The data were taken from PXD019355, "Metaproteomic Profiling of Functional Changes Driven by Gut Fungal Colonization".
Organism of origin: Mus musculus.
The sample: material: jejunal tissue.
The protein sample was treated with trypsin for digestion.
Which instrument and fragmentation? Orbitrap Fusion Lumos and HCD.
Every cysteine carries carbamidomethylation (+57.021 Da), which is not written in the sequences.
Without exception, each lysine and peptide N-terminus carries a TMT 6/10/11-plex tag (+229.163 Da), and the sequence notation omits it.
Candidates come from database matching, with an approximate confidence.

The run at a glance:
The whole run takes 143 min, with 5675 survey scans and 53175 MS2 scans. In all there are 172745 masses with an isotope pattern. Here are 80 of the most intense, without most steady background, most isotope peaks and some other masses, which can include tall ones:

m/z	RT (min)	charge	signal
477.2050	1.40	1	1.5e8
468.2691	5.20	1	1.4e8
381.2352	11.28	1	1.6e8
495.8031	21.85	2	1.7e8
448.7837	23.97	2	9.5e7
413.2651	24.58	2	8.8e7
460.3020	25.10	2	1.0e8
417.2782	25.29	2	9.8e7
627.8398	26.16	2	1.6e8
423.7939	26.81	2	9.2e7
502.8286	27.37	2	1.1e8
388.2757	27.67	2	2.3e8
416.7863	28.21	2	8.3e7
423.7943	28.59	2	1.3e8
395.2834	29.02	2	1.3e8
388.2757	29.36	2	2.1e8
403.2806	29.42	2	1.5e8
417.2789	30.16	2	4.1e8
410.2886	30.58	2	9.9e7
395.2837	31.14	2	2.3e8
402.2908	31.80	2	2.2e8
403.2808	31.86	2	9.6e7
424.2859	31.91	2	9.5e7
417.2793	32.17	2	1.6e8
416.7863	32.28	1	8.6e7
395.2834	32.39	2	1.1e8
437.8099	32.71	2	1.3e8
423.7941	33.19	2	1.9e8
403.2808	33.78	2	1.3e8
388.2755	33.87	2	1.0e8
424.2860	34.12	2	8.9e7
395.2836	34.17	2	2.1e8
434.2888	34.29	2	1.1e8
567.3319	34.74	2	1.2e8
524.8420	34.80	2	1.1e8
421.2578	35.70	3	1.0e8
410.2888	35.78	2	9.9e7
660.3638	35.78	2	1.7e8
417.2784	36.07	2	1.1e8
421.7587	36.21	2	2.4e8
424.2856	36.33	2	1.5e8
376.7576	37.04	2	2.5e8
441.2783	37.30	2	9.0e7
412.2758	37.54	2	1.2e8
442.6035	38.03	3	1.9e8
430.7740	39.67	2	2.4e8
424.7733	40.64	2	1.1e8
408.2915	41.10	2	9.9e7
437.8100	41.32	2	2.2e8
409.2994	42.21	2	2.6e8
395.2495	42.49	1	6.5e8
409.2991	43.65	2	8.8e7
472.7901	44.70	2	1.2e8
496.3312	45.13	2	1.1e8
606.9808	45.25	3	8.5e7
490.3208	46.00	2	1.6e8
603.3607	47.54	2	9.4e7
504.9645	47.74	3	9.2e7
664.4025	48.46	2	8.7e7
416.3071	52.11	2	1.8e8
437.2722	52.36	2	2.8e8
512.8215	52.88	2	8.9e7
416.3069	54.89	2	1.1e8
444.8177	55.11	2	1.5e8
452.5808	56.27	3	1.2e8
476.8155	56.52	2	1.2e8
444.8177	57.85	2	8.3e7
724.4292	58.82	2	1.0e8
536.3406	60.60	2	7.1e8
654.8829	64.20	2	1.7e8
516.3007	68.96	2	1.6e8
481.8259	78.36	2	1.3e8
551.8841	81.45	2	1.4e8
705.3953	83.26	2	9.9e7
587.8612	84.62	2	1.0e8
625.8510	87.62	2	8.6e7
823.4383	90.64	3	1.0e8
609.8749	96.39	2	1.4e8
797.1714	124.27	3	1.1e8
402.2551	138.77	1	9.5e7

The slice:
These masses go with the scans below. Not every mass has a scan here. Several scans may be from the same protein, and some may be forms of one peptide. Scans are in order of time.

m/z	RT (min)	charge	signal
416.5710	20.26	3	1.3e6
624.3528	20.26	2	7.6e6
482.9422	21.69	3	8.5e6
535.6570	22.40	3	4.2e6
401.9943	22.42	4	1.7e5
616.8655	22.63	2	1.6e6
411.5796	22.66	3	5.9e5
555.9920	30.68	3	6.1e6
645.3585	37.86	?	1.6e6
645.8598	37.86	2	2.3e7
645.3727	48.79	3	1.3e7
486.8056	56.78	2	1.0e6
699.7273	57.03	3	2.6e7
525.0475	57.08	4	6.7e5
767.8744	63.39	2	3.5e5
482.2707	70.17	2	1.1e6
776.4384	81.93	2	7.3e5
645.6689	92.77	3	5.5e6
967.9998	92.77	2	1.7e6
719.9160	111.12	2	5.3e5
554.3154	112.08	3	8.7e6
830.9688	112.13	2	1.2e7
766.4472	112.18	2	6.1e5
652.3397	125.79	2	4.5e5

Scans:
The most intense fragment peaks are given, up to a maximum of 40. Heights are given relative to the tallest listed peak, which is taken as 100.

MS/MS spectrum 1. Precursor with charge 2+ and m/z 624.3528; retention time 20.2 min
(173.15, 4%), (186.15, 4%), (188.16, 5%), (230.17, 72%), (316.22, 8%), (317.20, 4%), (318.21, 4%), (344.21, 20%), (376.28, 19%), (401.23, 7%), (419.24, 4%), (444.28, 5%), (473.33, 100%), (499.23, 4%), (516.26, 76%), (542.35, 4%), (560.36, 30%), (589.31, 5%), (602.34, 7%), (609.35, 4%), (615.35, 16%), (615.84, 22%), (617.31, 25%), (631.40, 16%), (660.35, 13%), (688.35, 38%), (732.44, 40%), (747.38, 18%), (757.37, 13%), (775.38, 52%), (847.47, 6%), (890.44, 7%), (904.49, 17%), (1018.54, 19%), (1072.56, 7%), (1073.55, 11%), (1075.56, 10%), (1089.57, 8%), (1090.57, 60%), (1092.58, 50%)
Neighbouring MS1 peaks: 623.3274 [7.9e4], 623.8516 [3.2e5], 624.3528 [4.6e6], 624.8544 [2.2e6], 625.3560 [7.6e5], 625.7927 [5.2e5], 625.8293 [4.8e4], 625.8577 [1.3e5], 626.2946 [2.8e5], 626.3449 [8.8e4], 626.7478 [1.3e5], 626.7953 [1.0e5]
ID: NGDTASPK
Reliability: 99%
From: Protein disulfide-isomerase (P4hb, P09103)
Peak identities: cleaved tag = 230.17, a(1) = 316.22, b(1) = 344.21, y(1) = 376.28, b(2) = 401.23, y(2) = 473.33, b(3)-NH3 = 499.23, b(3) = 516.26, y(3)-H2O = 542.35, y(3) = 560.36, a(4) = 589.31, prec-H2O++ = 615.35, prec-NH3++ = 615.84, b(4) = 617.31, y(4) = 631.40, a(5) = 660.35, b(5) = 688.35, y(5) = 732.44, a(6) = 747.38, b(6)-H2O = 757.37, b(6) = 775.38, y(6) = 847.47, y(7) = 904.49

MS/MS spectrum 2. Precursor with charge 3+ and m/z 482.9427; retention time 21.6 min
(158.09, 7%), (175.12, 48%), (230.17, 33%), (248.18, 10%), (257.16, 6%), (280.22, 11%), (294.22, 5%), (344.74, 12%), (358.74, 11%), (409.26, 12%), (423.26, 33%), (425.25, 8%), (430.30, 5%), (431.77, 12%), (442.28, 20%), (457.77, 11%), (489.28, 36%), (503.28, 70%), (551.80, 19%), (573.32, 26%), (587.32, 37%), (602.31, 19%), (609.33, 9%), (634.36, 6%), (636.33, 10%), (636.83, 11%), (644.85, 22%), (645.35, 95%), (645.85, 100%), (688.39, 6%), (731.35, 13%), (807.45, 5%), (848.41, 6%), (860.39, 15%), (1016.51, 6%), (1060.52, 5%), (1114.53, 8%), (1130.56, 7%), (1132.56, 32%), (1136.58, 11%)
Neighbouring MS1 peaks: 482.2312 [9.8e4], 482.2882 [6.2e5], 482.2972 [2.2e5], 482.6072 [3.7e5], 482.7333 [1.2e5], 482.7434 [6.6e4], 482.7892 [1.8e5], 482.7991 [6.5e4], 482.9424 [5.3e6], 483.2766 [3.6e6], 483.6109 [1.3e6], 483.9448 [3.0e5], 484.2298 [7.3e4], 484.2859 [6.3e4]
ID: KEECPAVR
Reliability: 99%
From: Protein disulfide-isomerase (P4hb, P09103)
Peak identities: y(1)-NH3 = 158.09, y(1) = 175.12, cleaved tag = 230.17, y(2)-NH3 = 257.16, b(1)++ = 294.22, b(2)++ = 358.74, b(3)++ = 423.26, y(4)-NH3 = 425.25, y(4) = 442.28, b(4)++ = 503.28, b(5)++ = 551.80, b(6)++ = 587.32, y(5) = 602.31, y(6) = 731.35, y(7) = 860.39

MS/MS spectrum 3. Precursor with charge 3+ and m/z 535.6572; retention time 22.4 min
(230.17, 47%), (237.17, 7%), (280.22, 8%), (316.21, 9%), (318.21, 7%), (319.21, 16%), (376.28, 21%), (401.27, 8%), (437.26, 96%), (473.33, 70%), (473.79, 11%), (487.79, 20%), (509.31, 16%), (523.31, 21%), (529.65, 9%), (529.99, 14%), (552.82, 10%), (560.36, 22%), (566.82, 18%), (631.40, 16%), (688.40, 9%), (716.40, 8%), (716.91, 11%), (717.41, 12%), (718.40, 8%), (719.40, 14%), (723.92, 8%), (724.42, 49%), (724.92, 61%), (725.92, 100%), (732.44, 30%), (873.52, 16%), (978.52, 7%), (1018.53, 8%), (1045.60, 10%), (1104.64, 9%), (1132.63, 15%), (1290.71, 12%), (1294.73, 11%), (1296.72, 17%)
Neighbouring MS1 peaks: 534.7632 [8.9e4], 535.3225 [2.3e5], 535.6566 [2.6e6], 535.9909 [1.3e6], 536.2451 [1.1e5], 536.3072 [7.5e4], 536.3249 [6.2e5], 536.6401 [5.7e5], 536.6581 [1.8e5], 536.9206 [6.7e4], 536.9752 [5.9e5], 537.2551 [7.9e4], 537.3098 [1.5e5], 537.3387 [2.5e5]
Compared with scan 1, the neutral mass is about 357.26 Da heavier. Shared peaks include scan 1's y(1), y(2), y(3), y(4) and y(5). Shifted by that mass: that scan's b(3) to 873.52 (b(4) here), b(5) to 1045.60 (b(6) here), b(6) to 1132.63 (b(7) here).
ID: KNGDTASPK
Reliability: 99%
From: Protein disulfide-isomerase (P4hb, P09103)
Peak identities: cleaved tag = 230.17, y(2)++ = 237.17, y(1) = 376.28, b(4)++ = 437.26, y(2) = 473.33, b(5)++ = 487.79, b(6)++ = 523.31, prec-H2O+++ = 529.65, prec-NH3+++ = 529.99, y(3) = 560.36, b(7)++ = 566.82, y(4) = 631.40, y(5) = 732.44, b(4) = 873.52, y(8) = 1018.53, b(6) = 1045.60, a(7) = 1104.64, b(7) = 1132.63

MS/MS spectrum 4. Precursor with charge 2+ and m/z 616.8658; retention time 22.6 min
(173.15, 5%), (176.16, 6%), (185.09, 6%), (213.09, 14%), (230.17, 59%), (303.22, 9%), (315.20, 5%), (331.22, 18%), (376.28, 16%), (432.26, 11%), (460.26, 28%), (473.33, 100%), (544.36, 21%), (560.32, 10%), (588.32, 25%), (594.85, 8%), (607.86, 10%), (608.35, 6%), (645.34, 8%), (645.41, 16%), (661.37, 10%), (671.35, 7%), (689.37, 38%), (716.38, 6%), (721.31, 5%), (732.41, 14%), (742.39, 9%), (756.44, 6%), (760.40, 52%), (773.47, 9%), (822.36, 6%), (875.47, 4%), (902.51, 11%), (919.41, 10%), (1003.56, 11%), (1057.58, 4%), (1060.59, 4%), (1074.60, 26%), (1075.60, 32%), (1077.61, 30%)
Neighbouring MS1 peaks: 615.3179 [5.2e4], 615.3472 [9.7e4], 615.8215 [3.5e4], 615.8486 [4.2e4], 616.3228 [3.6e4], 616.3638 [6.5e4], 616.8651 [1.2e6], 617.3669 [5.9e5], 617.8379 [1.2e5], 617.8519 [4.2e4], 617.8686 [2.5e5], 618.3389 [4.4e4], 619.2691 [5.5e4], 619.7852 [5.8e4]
ID: TEQTAPK
Reliability: 99%
From: Protein disulfide-isomerase (P4hb, P09103)
Peak identities: cleaved tag = 230.17, a(1) = 303.22, b(1) = 331.22, y(1) = 376.28, a(2) = 432.26, b(2) = 460.26, y(2) = 473.33, y(3) = 544.36, a(3) = 560.32, b(3) = 588.32, prec-H2O++ = 607.86, prec-NH3++ = 608.35, y(4) = 645.41, a(4) = 661.37, b(4)-H2O = 671.35, b(4) = 689.37, a(5) = 732.41, b(5)-H2O = 742.39, y(5)-NH3 = 756.44, b(5) = 760.40, y(5) = 773.47, y(6) = 902.51

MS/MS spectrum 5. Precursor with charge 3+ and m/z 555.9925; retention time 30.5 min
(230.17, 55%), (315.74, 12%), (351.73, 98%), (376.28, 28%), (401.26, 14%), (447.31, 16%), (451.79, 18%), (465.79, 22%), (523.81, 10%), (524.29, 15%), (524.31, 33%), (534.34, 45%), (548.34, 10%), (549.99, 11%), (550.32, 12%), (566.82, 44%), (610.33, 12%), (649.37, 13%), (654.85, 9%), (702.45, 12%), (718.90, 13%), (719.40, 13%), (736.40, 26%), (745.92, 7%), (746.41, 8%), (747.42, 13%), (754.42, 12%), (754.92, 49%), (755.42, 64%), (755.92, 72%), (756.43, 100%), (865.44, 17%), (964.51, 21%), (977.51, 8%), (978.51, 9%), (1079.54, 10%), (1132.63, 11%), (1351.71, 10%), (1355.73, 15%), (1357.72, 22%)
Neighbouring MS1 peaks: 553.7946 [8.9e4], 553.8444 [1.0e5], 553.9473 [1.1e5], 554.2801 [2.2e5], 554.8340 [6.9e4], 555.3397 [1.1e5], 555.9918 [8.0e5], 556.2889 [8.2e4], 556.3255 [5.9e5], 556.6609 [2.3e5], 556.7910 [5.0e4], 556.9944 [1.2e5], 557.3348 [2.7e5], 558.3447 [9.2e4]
ID: KDVESDSAK
Reliability: 99%
From: Protein disulfide-isomerase (P4hb, P09103)
Peak identities: cleaved tag = 230.17, b(2)++ = 351.73, y(1) = 376.28, b(3)++ = 401.26, y(2) = 447.31, b(4)++ = 465.79, y(3) = 534.34, prec-H2O+++ = 549.99, prec-H2O+++ M+1 = 550.32, b(6)++ = 566.82, b(7)++ = 610.33, y(4) = 649.37, b(2) = 702.45, y(5) = 736.40, y(6) = 865.44, y(7) = 964.51, y(8) = 1079.54, b(6) = 1132.63

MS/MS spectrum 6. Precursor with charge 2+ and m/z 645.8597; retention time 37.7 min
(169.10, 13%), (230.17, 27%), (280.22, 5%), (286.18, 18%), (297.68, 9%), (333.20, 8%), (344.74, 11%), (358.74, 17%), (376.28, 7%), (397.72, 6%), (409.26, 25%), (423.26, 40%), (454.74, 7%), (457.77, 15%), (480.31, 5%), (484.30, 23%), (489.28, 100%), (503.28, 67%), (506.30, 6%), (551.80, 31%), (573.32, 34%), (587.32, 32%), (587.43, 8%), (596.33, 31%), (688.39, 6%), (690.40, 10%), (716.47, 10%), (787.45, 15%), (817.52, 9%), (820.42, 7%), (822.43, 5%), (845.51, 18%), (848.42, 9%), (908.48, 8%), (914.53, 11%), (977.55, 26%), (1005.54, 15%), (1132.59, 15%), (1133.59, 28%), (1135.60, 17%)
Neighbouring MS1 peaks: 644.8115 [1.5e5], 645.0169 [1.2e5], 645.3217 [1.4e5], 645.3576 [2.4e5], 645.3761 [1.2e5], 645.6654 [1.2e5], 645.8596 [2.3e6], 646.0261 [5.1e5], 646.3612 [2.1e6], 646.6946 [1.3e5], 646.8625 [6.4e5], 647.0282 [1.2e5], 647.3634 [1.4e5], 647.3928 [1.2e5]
Compared with scan 2, this peptide measures about 156.10 Da lighter. The peaks in common include scan 2's b(4)++, b(5)++ and b(6)++. Moved by the same mass: that scan's y(4) to 286.18 (y(3) here).
ID: KEECPAV
Reliability: 99%
From: Protein disulfide-isomerase (P4hb, P09103)
Peak identities: cleaved tag = 230.17, y(3) = 286.18, b(4)++ = 503.28, b(5)++ = 551.80, b(6)++ = 587.32, b(1) = 587.43, b(2) = 716.47, a(3) = 817.52, b(3) = 845.51, a(4) = 977.55, b(4) = 1005.54

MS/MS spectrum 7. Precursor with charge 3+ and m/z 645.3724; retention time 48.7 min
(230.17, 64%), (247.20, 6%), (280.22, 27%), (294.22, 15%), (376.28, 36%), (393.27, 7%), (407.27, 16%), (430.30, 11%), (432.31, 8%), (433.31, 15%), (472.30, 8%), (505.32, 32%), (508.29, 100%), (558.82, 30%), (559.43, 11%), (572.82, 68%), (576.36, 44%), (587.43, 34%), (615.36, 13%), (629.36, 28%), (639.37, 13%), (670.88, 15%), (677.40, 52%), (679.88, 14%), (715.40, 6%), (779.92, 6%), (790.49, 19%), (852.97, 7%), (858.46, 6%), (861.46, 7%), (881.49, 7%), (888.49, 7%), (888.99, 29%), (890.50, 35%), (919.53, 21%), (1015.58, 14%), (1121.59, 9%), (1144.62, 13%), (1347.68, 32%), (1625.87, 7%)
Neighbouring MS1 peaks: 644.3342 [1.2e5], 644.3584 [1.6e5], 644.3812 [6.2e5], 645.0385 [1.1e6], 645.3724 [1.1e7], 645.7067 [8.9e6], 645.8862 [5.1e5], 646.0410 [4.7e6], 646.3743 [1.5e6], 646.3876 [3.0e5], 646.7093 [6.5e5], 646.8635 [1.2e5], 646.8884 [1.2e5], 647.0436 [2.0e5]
ID: KPESDELTAEK
Reliability: 99%
From: Protein disulfide-isomerase (P4hb, P09103)
Peak identities: cleaved tag = 230.17, b(1)++ = 294.22, y(1) = 376.28, b(3)++ = 407.27, y(2) = 505.32, b(5)++ = 508.29, a(1) = 559.43, b(6)++ = 572.82, y(3) = 576.36, b(1) = 587.43, b(7)++ = 629.36, prec-H2O+++ = 639.37, b(8)-H2O++ = 670.88, y(4) = 677.40, b(8)++ = 679.88, b(9)++ = 715.40, b(10)++ = 779.92, y(5) = 790.49, y(6) = 919.53, b(5) = 1015.58, y(8) = 1121.59, b(6) = 1144.62, y(10) = 1347.68

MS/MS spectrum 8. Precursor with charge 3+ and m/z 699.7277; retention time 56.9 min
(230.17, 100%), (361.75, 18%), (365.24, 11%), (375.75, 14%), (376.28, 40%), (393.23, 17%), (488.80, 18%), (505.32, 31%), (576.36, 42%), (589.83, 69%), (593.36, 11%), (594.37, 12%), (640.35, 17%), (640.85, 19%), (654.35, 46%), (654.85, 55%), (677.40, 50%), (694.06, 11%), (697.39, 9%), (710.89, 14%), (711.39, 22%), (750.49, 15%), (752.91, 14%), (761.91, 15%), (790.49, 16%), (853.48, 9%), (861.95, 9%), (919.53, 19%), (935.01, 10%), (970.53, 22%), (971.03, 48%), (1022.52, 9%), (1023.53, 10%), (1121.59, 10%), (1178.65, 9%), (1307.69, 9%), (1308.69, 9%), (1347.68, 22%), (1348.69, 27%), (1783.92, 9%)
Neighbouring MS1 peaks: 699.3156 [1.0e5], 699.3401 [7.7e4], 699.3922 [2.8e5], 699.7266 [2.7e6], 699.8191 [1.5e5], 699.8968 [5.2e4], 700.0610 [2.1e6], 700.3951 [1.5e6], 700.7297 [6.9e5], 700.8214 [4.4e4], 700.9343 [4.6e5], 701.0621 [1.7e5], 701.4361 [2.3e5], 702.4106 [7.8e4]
Relative to scan 7, the neutral mass is about 163.07 Da heavier. Shared peaks include scan 7's y(1), y(2), y(3), y(4), y(5), y(6), y(8) and y(10). Shifted by that mass, divided by the ion's charge: that scan's b(1) to 750.49 (b(2) here), b(1)++ to 375.75 (b(2)++ here), b(3)++ to 488.80 (b(4)++ here), b(5) to 1178.65 (b(6) here), b(5)++ to 589.83 (b(6)++ here).
ID: YKPESDELTAEK
Reliability: 99%
From: Protein disulfide-isomerase (P4hb, P09103)
Peak identities: cleaved tag = 230.17, a(1) = 365.24, b(2)++ = 375.75, y(1) = 376.28, b(1) = 393.23, b(4)++ = 488.80, y(2) = 505.32, y(3) = 576.36, b(6)++ = 589.83, b(7)++ = 654.35, b(7)++ M+1 = 654.85, y(4) = 677.40, prec-NH3+++ = 694.06, b(8)++ = 710.89, b(8)++ M+1 = 711.39, b(2) = 750.49, y(5) = 790.49, y(6) = 919.53, y(8) = 1121.59, b(6) = 1178.65, b(7) = 1307.69, b(7) M+1 = 1308.69, y(10) = 1347.68, y(10) M+1 = 1348.69

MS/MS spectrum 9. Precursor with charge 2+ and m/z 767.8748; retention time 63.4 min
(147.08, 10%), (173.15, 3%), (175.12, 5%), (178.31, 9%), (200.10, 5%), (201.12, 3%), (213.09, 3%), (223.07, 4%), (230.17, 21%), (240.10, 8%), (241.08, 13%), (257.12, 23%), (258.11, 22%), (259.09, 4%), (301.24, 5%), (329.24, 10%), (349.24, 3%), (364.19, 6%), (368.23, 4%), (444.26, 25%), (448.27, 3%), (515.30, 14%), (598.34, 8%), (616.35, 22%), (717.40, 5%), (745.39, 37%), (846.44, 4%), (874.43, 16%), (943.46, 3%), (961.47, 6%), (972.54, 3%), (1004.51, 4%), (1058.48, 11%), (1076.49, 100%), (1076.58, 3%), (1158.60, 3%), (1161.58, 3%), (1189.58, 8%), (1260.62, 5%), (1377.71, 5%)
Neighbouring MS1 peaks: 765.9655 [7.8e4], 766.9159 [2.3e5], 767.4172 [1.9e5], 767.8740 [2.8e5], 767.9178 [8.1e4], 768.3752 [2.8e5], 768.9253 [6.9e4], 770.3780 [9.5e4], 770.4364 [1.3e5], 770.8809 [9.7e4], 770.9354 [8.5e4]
ID: VDATEESDLAQQ
Reliability: 99%
From: Protein disulfide-isomerase (P4hb, P09103)
Peak identities: y(1) = 147.08, internal AQ = 200.10, cleaved tag = 230.17, internal EE-H2O = 241.08, y(2)-H2O = 257.12, y(2)-NH3 = 258.11, internal EE = 259.09, a(1) = 301.24, b(1) = 329.24, b(2) = 444.26, b(3) = 515.30, b(4)-H2O = 598.34, b(4) = 616.35, a(5) = 717.40, b(5) = 745.39, a(6) = 846.44, b(6) = 874.43, b(7)-H2O = 943.46, b(7) = 961.47, b(8)-H2O = 1058.48, b(8) = 1076.49, a(9) = 1161.58, b(9) = 1189.58, b(10) = 1260.62

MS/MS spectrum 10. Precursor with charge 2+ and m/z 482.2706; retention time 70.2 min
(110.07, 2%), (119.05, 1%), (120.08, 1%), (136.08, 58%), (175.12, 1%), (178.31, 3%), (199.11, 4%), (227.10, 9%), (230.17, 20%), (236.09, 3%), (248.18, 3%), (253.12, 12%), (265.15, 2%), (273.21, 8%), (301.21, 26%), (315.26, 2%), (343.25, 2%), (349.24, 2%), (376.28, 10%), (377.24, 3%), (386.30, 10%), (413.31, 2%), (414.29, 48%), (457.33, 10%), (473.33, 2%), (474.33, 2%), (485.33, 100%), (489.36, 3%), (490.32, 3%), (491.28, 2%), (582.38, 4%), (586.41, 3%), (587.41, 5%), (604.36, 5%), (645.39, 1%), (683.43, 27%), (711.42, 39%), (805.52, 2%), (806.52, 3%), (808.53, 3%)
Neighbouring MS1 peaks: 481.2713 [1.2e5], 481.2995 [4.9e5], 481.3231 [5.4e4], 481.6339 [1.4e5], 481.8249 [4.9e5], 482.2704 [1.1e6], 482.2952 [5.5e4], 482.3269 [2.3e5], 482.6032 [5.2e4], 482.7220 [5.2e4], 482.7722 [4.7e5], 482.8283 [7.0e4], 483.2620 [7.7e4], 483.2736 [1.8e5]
ID: ALAPEYA
Reliability: 90%
From: Protein disulfide-isomerase (P4hb, P09103)
Peak identities: immonium Y = 136.08, internal PE-CO = 199.11, internal PE = 227.10, cleaved tag = 230.17, y(2) = 253.12, a(1) = 273.21, b(1) = 301.21, a(2) = 386.30, b(2) = 414.29, a(3) = 457.33, b(3) = 485.33, b(4) = 582.38, a(5) = 683.43, b(5) = 711.42

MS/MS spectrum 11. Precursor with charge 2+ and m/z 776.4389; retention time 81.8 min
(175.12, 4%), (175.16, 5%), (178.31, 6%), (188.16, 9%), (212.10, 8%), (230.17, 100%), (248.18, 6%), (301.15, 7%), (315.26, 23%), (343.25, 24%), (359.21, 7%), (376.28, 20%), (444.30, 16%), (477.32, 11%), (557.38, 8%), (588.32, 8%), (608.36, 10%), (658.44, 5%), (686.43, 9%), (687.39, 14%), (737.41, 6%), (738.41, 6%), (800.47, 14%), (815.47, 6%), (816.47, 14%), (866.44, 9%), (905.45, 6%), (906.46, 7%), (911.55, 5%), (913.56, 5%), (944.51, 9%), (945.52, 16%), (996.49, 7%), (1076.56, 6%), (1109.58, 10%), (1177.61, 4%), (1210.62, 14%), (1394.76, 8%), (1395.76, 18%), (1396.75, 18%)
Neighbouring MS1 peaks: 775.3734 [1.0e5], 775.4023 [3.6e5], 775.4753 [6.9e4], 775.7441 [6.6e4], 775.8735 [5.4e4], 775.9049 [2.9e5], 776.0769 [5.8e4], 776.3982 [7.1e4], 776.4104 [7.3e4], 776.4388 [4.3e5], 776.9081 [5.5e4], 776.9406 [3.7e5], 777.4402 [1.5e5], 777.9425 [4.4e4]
ID: ITLEEEMTK
Reliability: 99%
From: Protein disulfide-isomerase (P4hb, P09103)
Peak identities: cleaved tag = 230.17, a(1) = 315.26, b(1) = 343.25, y(1) = 376.28, b(2) = 444.30, y(2) = 477.32, b(3) = 557.38, y(3) = 608.36, a(4) = 658.44, b(4) = 686.43, y(4) = 737.41, b(5) = 815.47, y(5) = 866.44, b(6) = 944.51

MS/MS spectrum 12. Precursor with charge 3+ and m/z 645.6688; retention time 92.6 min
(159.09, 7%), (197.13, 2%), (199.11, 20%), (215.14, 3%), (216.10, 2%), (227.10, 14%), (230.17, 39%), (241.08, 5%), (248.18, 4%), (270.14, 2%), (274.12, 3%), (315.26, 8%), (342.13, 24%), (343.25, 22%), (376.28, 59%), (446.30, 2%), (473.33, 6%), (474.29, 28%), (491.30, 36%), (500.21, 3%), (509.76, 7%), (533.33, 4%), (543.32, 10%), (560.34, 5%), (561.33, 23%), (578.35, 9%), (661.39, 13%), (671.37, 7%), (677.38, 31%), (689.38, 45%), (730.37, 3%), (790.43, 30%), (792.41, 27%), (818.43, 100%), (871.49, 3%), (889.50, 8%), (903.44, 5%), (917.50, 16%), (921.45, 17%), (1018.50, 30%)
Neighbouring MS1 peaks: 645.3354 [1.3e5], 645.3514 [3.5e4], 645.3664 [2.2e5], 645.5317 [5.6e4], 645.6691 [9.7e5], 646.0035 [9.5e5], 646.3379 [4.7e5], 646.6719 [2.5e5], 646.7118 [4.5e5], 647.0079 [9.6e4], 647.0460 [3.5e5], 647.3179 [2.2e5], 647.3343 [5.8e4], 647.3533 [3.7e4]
ID: LMSQEVPEDWDK
Reliability: 99%
From: Protein disulfide-isomerase (P4hb, P09103)
Peak identities: immonium W = 159.09, internal VP = 197.13, internal PE-CO = 199.11, internal SQ = 216.10, internal PE = 227.10, cleaved tag = 230.17, a(1) = 315.26, internal PED = 342.13, b(1) = 343.25, y(1) = 376.28, a(2) = 446.30, b(2) = 474.29, y(2) = 491.30, y(6)++ = 509.76, a(3) = 533.33, b(3)-H2O = 543.32, b(3) = 561.33, a(4) = 661.39, b(4)-H2O = 671.37, y(3) = 677.38, b(4) = 689.38, a(5) = 790.43, y(4) = 792.41, b(5) = 818.43, a(6) = 889.50, y(5)-H2O = 903.44, b(6) = 917.50, y(5) = 921.45, y(6) = 1018.50

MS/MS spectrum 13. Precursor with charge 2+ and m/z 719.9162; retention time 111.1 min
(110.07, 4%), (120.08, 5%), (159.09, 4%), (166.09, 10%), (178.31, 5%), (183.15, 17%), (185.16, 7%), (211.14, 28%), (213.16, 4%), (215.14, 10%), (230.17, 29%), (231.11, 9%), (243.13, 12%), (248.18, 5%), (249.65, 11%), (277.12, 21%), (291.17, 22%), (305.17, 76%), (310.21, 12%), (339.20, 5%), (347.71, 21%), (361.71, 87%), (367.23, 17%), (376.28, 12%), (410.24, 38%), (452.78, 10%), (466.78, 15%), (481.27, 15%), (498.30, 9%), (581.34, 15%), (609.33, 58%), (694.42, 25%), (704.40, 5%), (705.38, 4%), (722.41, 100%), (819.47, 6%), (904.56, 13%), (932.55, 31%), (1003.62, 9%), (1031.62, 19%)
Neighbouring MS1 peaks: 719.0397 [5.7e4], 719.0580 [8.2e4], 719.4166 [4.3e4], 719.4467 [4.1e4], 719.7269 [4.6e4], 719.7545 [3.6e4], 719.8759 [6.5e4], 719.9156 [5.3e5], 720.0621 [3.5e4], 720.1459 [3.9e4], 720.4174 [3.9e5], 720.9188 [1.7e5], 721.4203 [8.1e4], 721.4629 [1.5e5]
ID: HNQLPLVIEF
Reliability: 99%
From: Protein disulfide-isomerase (P4hb, P09103)
Peak identities: immonium H = 110.07, immonium F = 120.08, y(1) = 166.09, internal LP-CO = 183.15, internal LV-CO = 185.16, internal LP = 211.14, internal LV = 213.16, internal IE-CO = 215.14, cleaved tag = 230.17, internal IE = 243.13, y(2)-H2O = 277.12, internal PLV = 310.21, internal QLP = 339.20, b(1) = 367.23, b(5)++ = 410.24, b(6)++ = 466.78, b(2) = 481.27, a(3) = 581.34, b(3) = 609.33, a(4) = 694.42, b(4)-H2O = 704.40, b(4)-NH3 = 705.38, b(4) = 722.41, b(5) = 819.47, a(6) = 904.56, b(6) = 932.55, a(7) = 1003.62, b(7) = 1031.62

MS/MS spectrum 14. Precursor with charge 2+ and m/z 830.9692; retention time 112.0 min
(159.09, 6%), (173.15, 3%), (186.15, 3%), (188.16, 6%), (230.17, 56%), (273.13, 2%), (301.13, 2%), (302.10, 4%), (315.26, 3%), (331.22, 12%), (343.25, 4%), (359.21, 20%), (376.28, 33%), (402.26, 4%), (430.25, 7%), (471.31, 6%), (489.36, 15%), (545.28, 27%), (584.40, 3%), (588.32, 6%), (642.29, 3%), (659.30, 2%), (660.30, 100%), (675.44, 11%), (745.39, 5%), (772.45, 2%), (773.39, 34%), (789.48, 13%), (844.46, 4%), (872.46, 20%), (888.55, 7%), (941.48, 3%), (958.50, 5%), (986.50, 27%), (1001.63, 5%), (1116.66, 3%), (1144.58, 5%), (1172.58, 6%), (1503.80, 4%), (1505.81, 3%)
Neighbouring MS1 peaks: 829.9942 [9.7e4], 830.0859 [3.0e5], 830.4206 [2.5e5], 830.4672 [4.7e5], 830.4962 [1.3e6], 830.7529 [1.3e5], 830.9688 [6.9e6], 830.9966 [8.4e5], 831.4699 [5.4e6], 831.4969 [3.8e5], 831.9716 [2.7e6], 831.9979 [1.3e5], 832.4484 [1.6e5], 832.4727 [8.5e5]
ID: EADDIVNWLK
Reliability: 99%
From: Protein disulfide-isomerase (P4hb, P09103)
Peak identities: immonium W = 159.09, cleaved tag = 230.17, internal NW-CO = 273.13, internal NW = 301.13, internal ADD = 302.10, a(1) = 331.22, b(1) = 359.21, y(1) = 376.28, a(2) = 402.26, b(2) = 430.25, y(2) = 489.36, b(3) = 545.28, b(4)-H2O = 642.29, b(4) = 660.30, y(3) = 675.44, a(5) = 745.39, y(4)-NH3 = 772.45, b(5) = 773.39, y(4) = 789.48, a(6) = 844.46, b(6) = 872.46, y(5) = 888.55, a(7) = 958.50, b(7) = 986.50, y(6) = 1001.63, y(7) = 1116.66, a(8) = 1144.58, b(8) = 1172.58

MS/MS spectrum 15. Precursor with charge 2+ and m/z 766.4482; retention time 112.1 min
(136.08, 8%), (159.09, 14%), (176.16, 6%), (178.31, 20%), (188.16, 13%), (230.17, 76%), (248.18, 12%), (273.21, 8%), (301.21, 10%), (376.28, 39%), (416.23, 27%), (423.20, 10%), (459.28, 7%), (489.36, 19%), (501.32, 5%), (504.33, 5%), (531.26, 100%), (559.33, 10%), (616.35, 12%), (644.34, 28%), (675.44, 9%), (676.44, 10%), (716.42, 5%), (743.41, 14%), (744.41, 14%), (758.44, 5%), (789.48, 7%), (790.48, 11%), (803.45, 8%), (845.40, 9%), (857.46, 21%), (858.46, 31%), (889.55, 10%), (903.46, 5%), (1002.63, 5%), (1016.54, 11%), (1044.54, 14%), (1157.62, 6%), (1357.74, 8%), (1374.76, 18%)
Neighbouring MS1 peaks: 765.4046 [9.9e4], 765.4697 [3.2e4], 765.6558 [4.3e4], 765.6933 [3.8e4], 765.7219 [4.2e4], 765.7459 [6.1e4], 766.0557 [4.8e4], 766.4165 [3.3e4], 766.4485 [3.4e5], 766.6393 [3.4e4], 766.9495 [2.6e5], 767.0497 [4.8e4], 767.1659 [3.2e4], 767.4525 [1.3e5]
Relative to scan 14, the neutral mass is about 129.04 Da lighter. Shared peaks include that scan's y(1), y(2), y(3) and y(4). Shifted by that mass: scan 14's b(2) to 301.21 (b(1) here), b(3) to 416.23 (b(2) here), b(4) to 531.26 (b(3) here), b(5) to 644.34 (b(4) here), b(6) to 743.41 (b(5) here).
ID: ADDIVNWLK
Reliability: 99%
From: Protein disulfide-isomerase (P4hb, P09103)
Peak identities: immonium W = 159.09, cleaved tag = 230.17, a(1) = 273.21, b(1) = 301.21, y(1) = 376.28, b(2) = 416.23, y(2) = 489.36, y(6)++ = 501.32, b(3) = 531.26, y(8)++ = 616.35, b(4) = 644.34, y(3) = 675.44, b(5) = 743.41, y(4) = 789.48, b(6) = 857.46

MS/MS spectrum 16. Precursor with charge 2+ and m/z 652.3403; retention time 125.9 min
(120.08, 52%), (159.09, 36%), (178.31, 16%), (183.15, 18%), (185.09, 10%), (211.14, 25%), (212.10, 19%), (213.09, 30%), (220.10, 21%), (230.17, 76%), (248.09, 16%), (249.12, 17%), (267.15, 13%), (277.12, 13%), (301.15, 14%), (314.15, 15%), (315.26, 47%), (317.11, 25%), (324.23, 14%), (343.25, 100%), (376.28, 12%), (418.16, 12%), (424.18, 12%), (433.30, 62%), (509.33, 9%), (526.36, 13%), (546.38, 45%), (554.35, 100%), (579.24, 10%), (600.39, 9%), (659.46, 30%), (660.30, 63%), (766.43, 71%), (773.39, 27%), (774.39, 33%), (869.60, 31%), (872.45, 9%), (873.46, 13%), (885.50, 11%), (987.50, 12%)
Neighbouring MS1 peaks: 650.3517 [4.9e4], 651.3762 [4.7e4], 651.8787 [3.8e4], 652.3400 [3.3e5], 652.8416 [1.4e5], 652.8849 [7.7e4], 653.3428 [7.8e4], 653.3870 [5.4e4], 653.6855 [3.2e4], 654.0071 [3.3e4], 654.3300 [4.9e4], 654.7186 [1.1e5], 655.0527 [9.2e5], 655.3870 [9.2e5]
ID: EADDIVNWL
Reliability: 45%
From: Protein disulfide-isomerase (P4hb, P09103), if the peptide is right
Peak identities: immonium W = 159.09, cleaved tag = 230.17, b(4) = 660.30, b(5) = 773.39, b(6) = 872.45

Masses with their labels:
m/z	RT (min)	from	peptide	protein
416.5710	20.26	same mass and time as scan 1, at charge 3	NGDTASPK	P4hb
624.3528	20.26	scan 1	NGDTASPK	P4hb
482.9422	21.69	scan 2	KEECPAVR	P4hb
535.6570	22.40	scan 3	KNGDTASPK	P4hb
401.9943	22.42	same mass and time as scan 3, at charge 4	KNGDTASPK	P4hb
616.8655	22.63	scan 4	TEQTAPK	P4hb
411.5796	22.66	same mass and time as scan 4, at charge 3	TEQTAPK	P4hb
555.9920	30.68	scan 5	KDVESDSAK	P4hb
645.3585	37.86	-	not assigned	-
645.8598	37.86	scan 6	KEECPAV	P4hb
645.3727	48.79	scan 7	KPESDELTAEK	P4hb
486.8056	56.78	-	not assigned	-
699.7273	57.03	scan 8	YKPESDELTAEK	P4hb
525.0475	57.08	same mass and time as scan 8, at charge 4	YKPESDELTAEK	P4hb
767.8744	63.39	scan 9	VDATEESDLAQQ	P4hb
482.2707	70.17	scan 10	ALAPEYA	P4hb
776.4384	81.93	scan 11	ITLEEEMTK	P4hb
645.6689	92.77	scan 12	LMSQEVPEDWDK	P4hb
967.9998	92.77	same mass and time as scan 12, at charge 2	LMSQEVPEDWDK	P4hb
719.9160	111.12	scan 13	HNQLPLVIEF	P4hb
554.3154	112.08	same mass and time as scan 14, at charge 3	EADDIVNWLK	P4hb
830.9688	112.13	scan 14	EADDIVNWLK	P4hb
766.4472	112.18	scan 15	ADDIVNWLK	P4hb
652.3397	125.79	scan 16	EADDIVNWL (only a guess)	P4hb, if the peptide is right

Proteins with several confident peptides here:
- Scans 1, 2, 3, 4, 5, 6, 7, 8, 9, 10, 11, 12, 13, 14 and 15: 15 peptides of Protein disulfide-isomerase (P4hb, P09103). These scans cover residues 60-66, 84-95, 108-116, 123-132, 164-172, 233-249, 311-318, 320-340 and 357-368 of its 509 residues. Scan 16 may belong here too.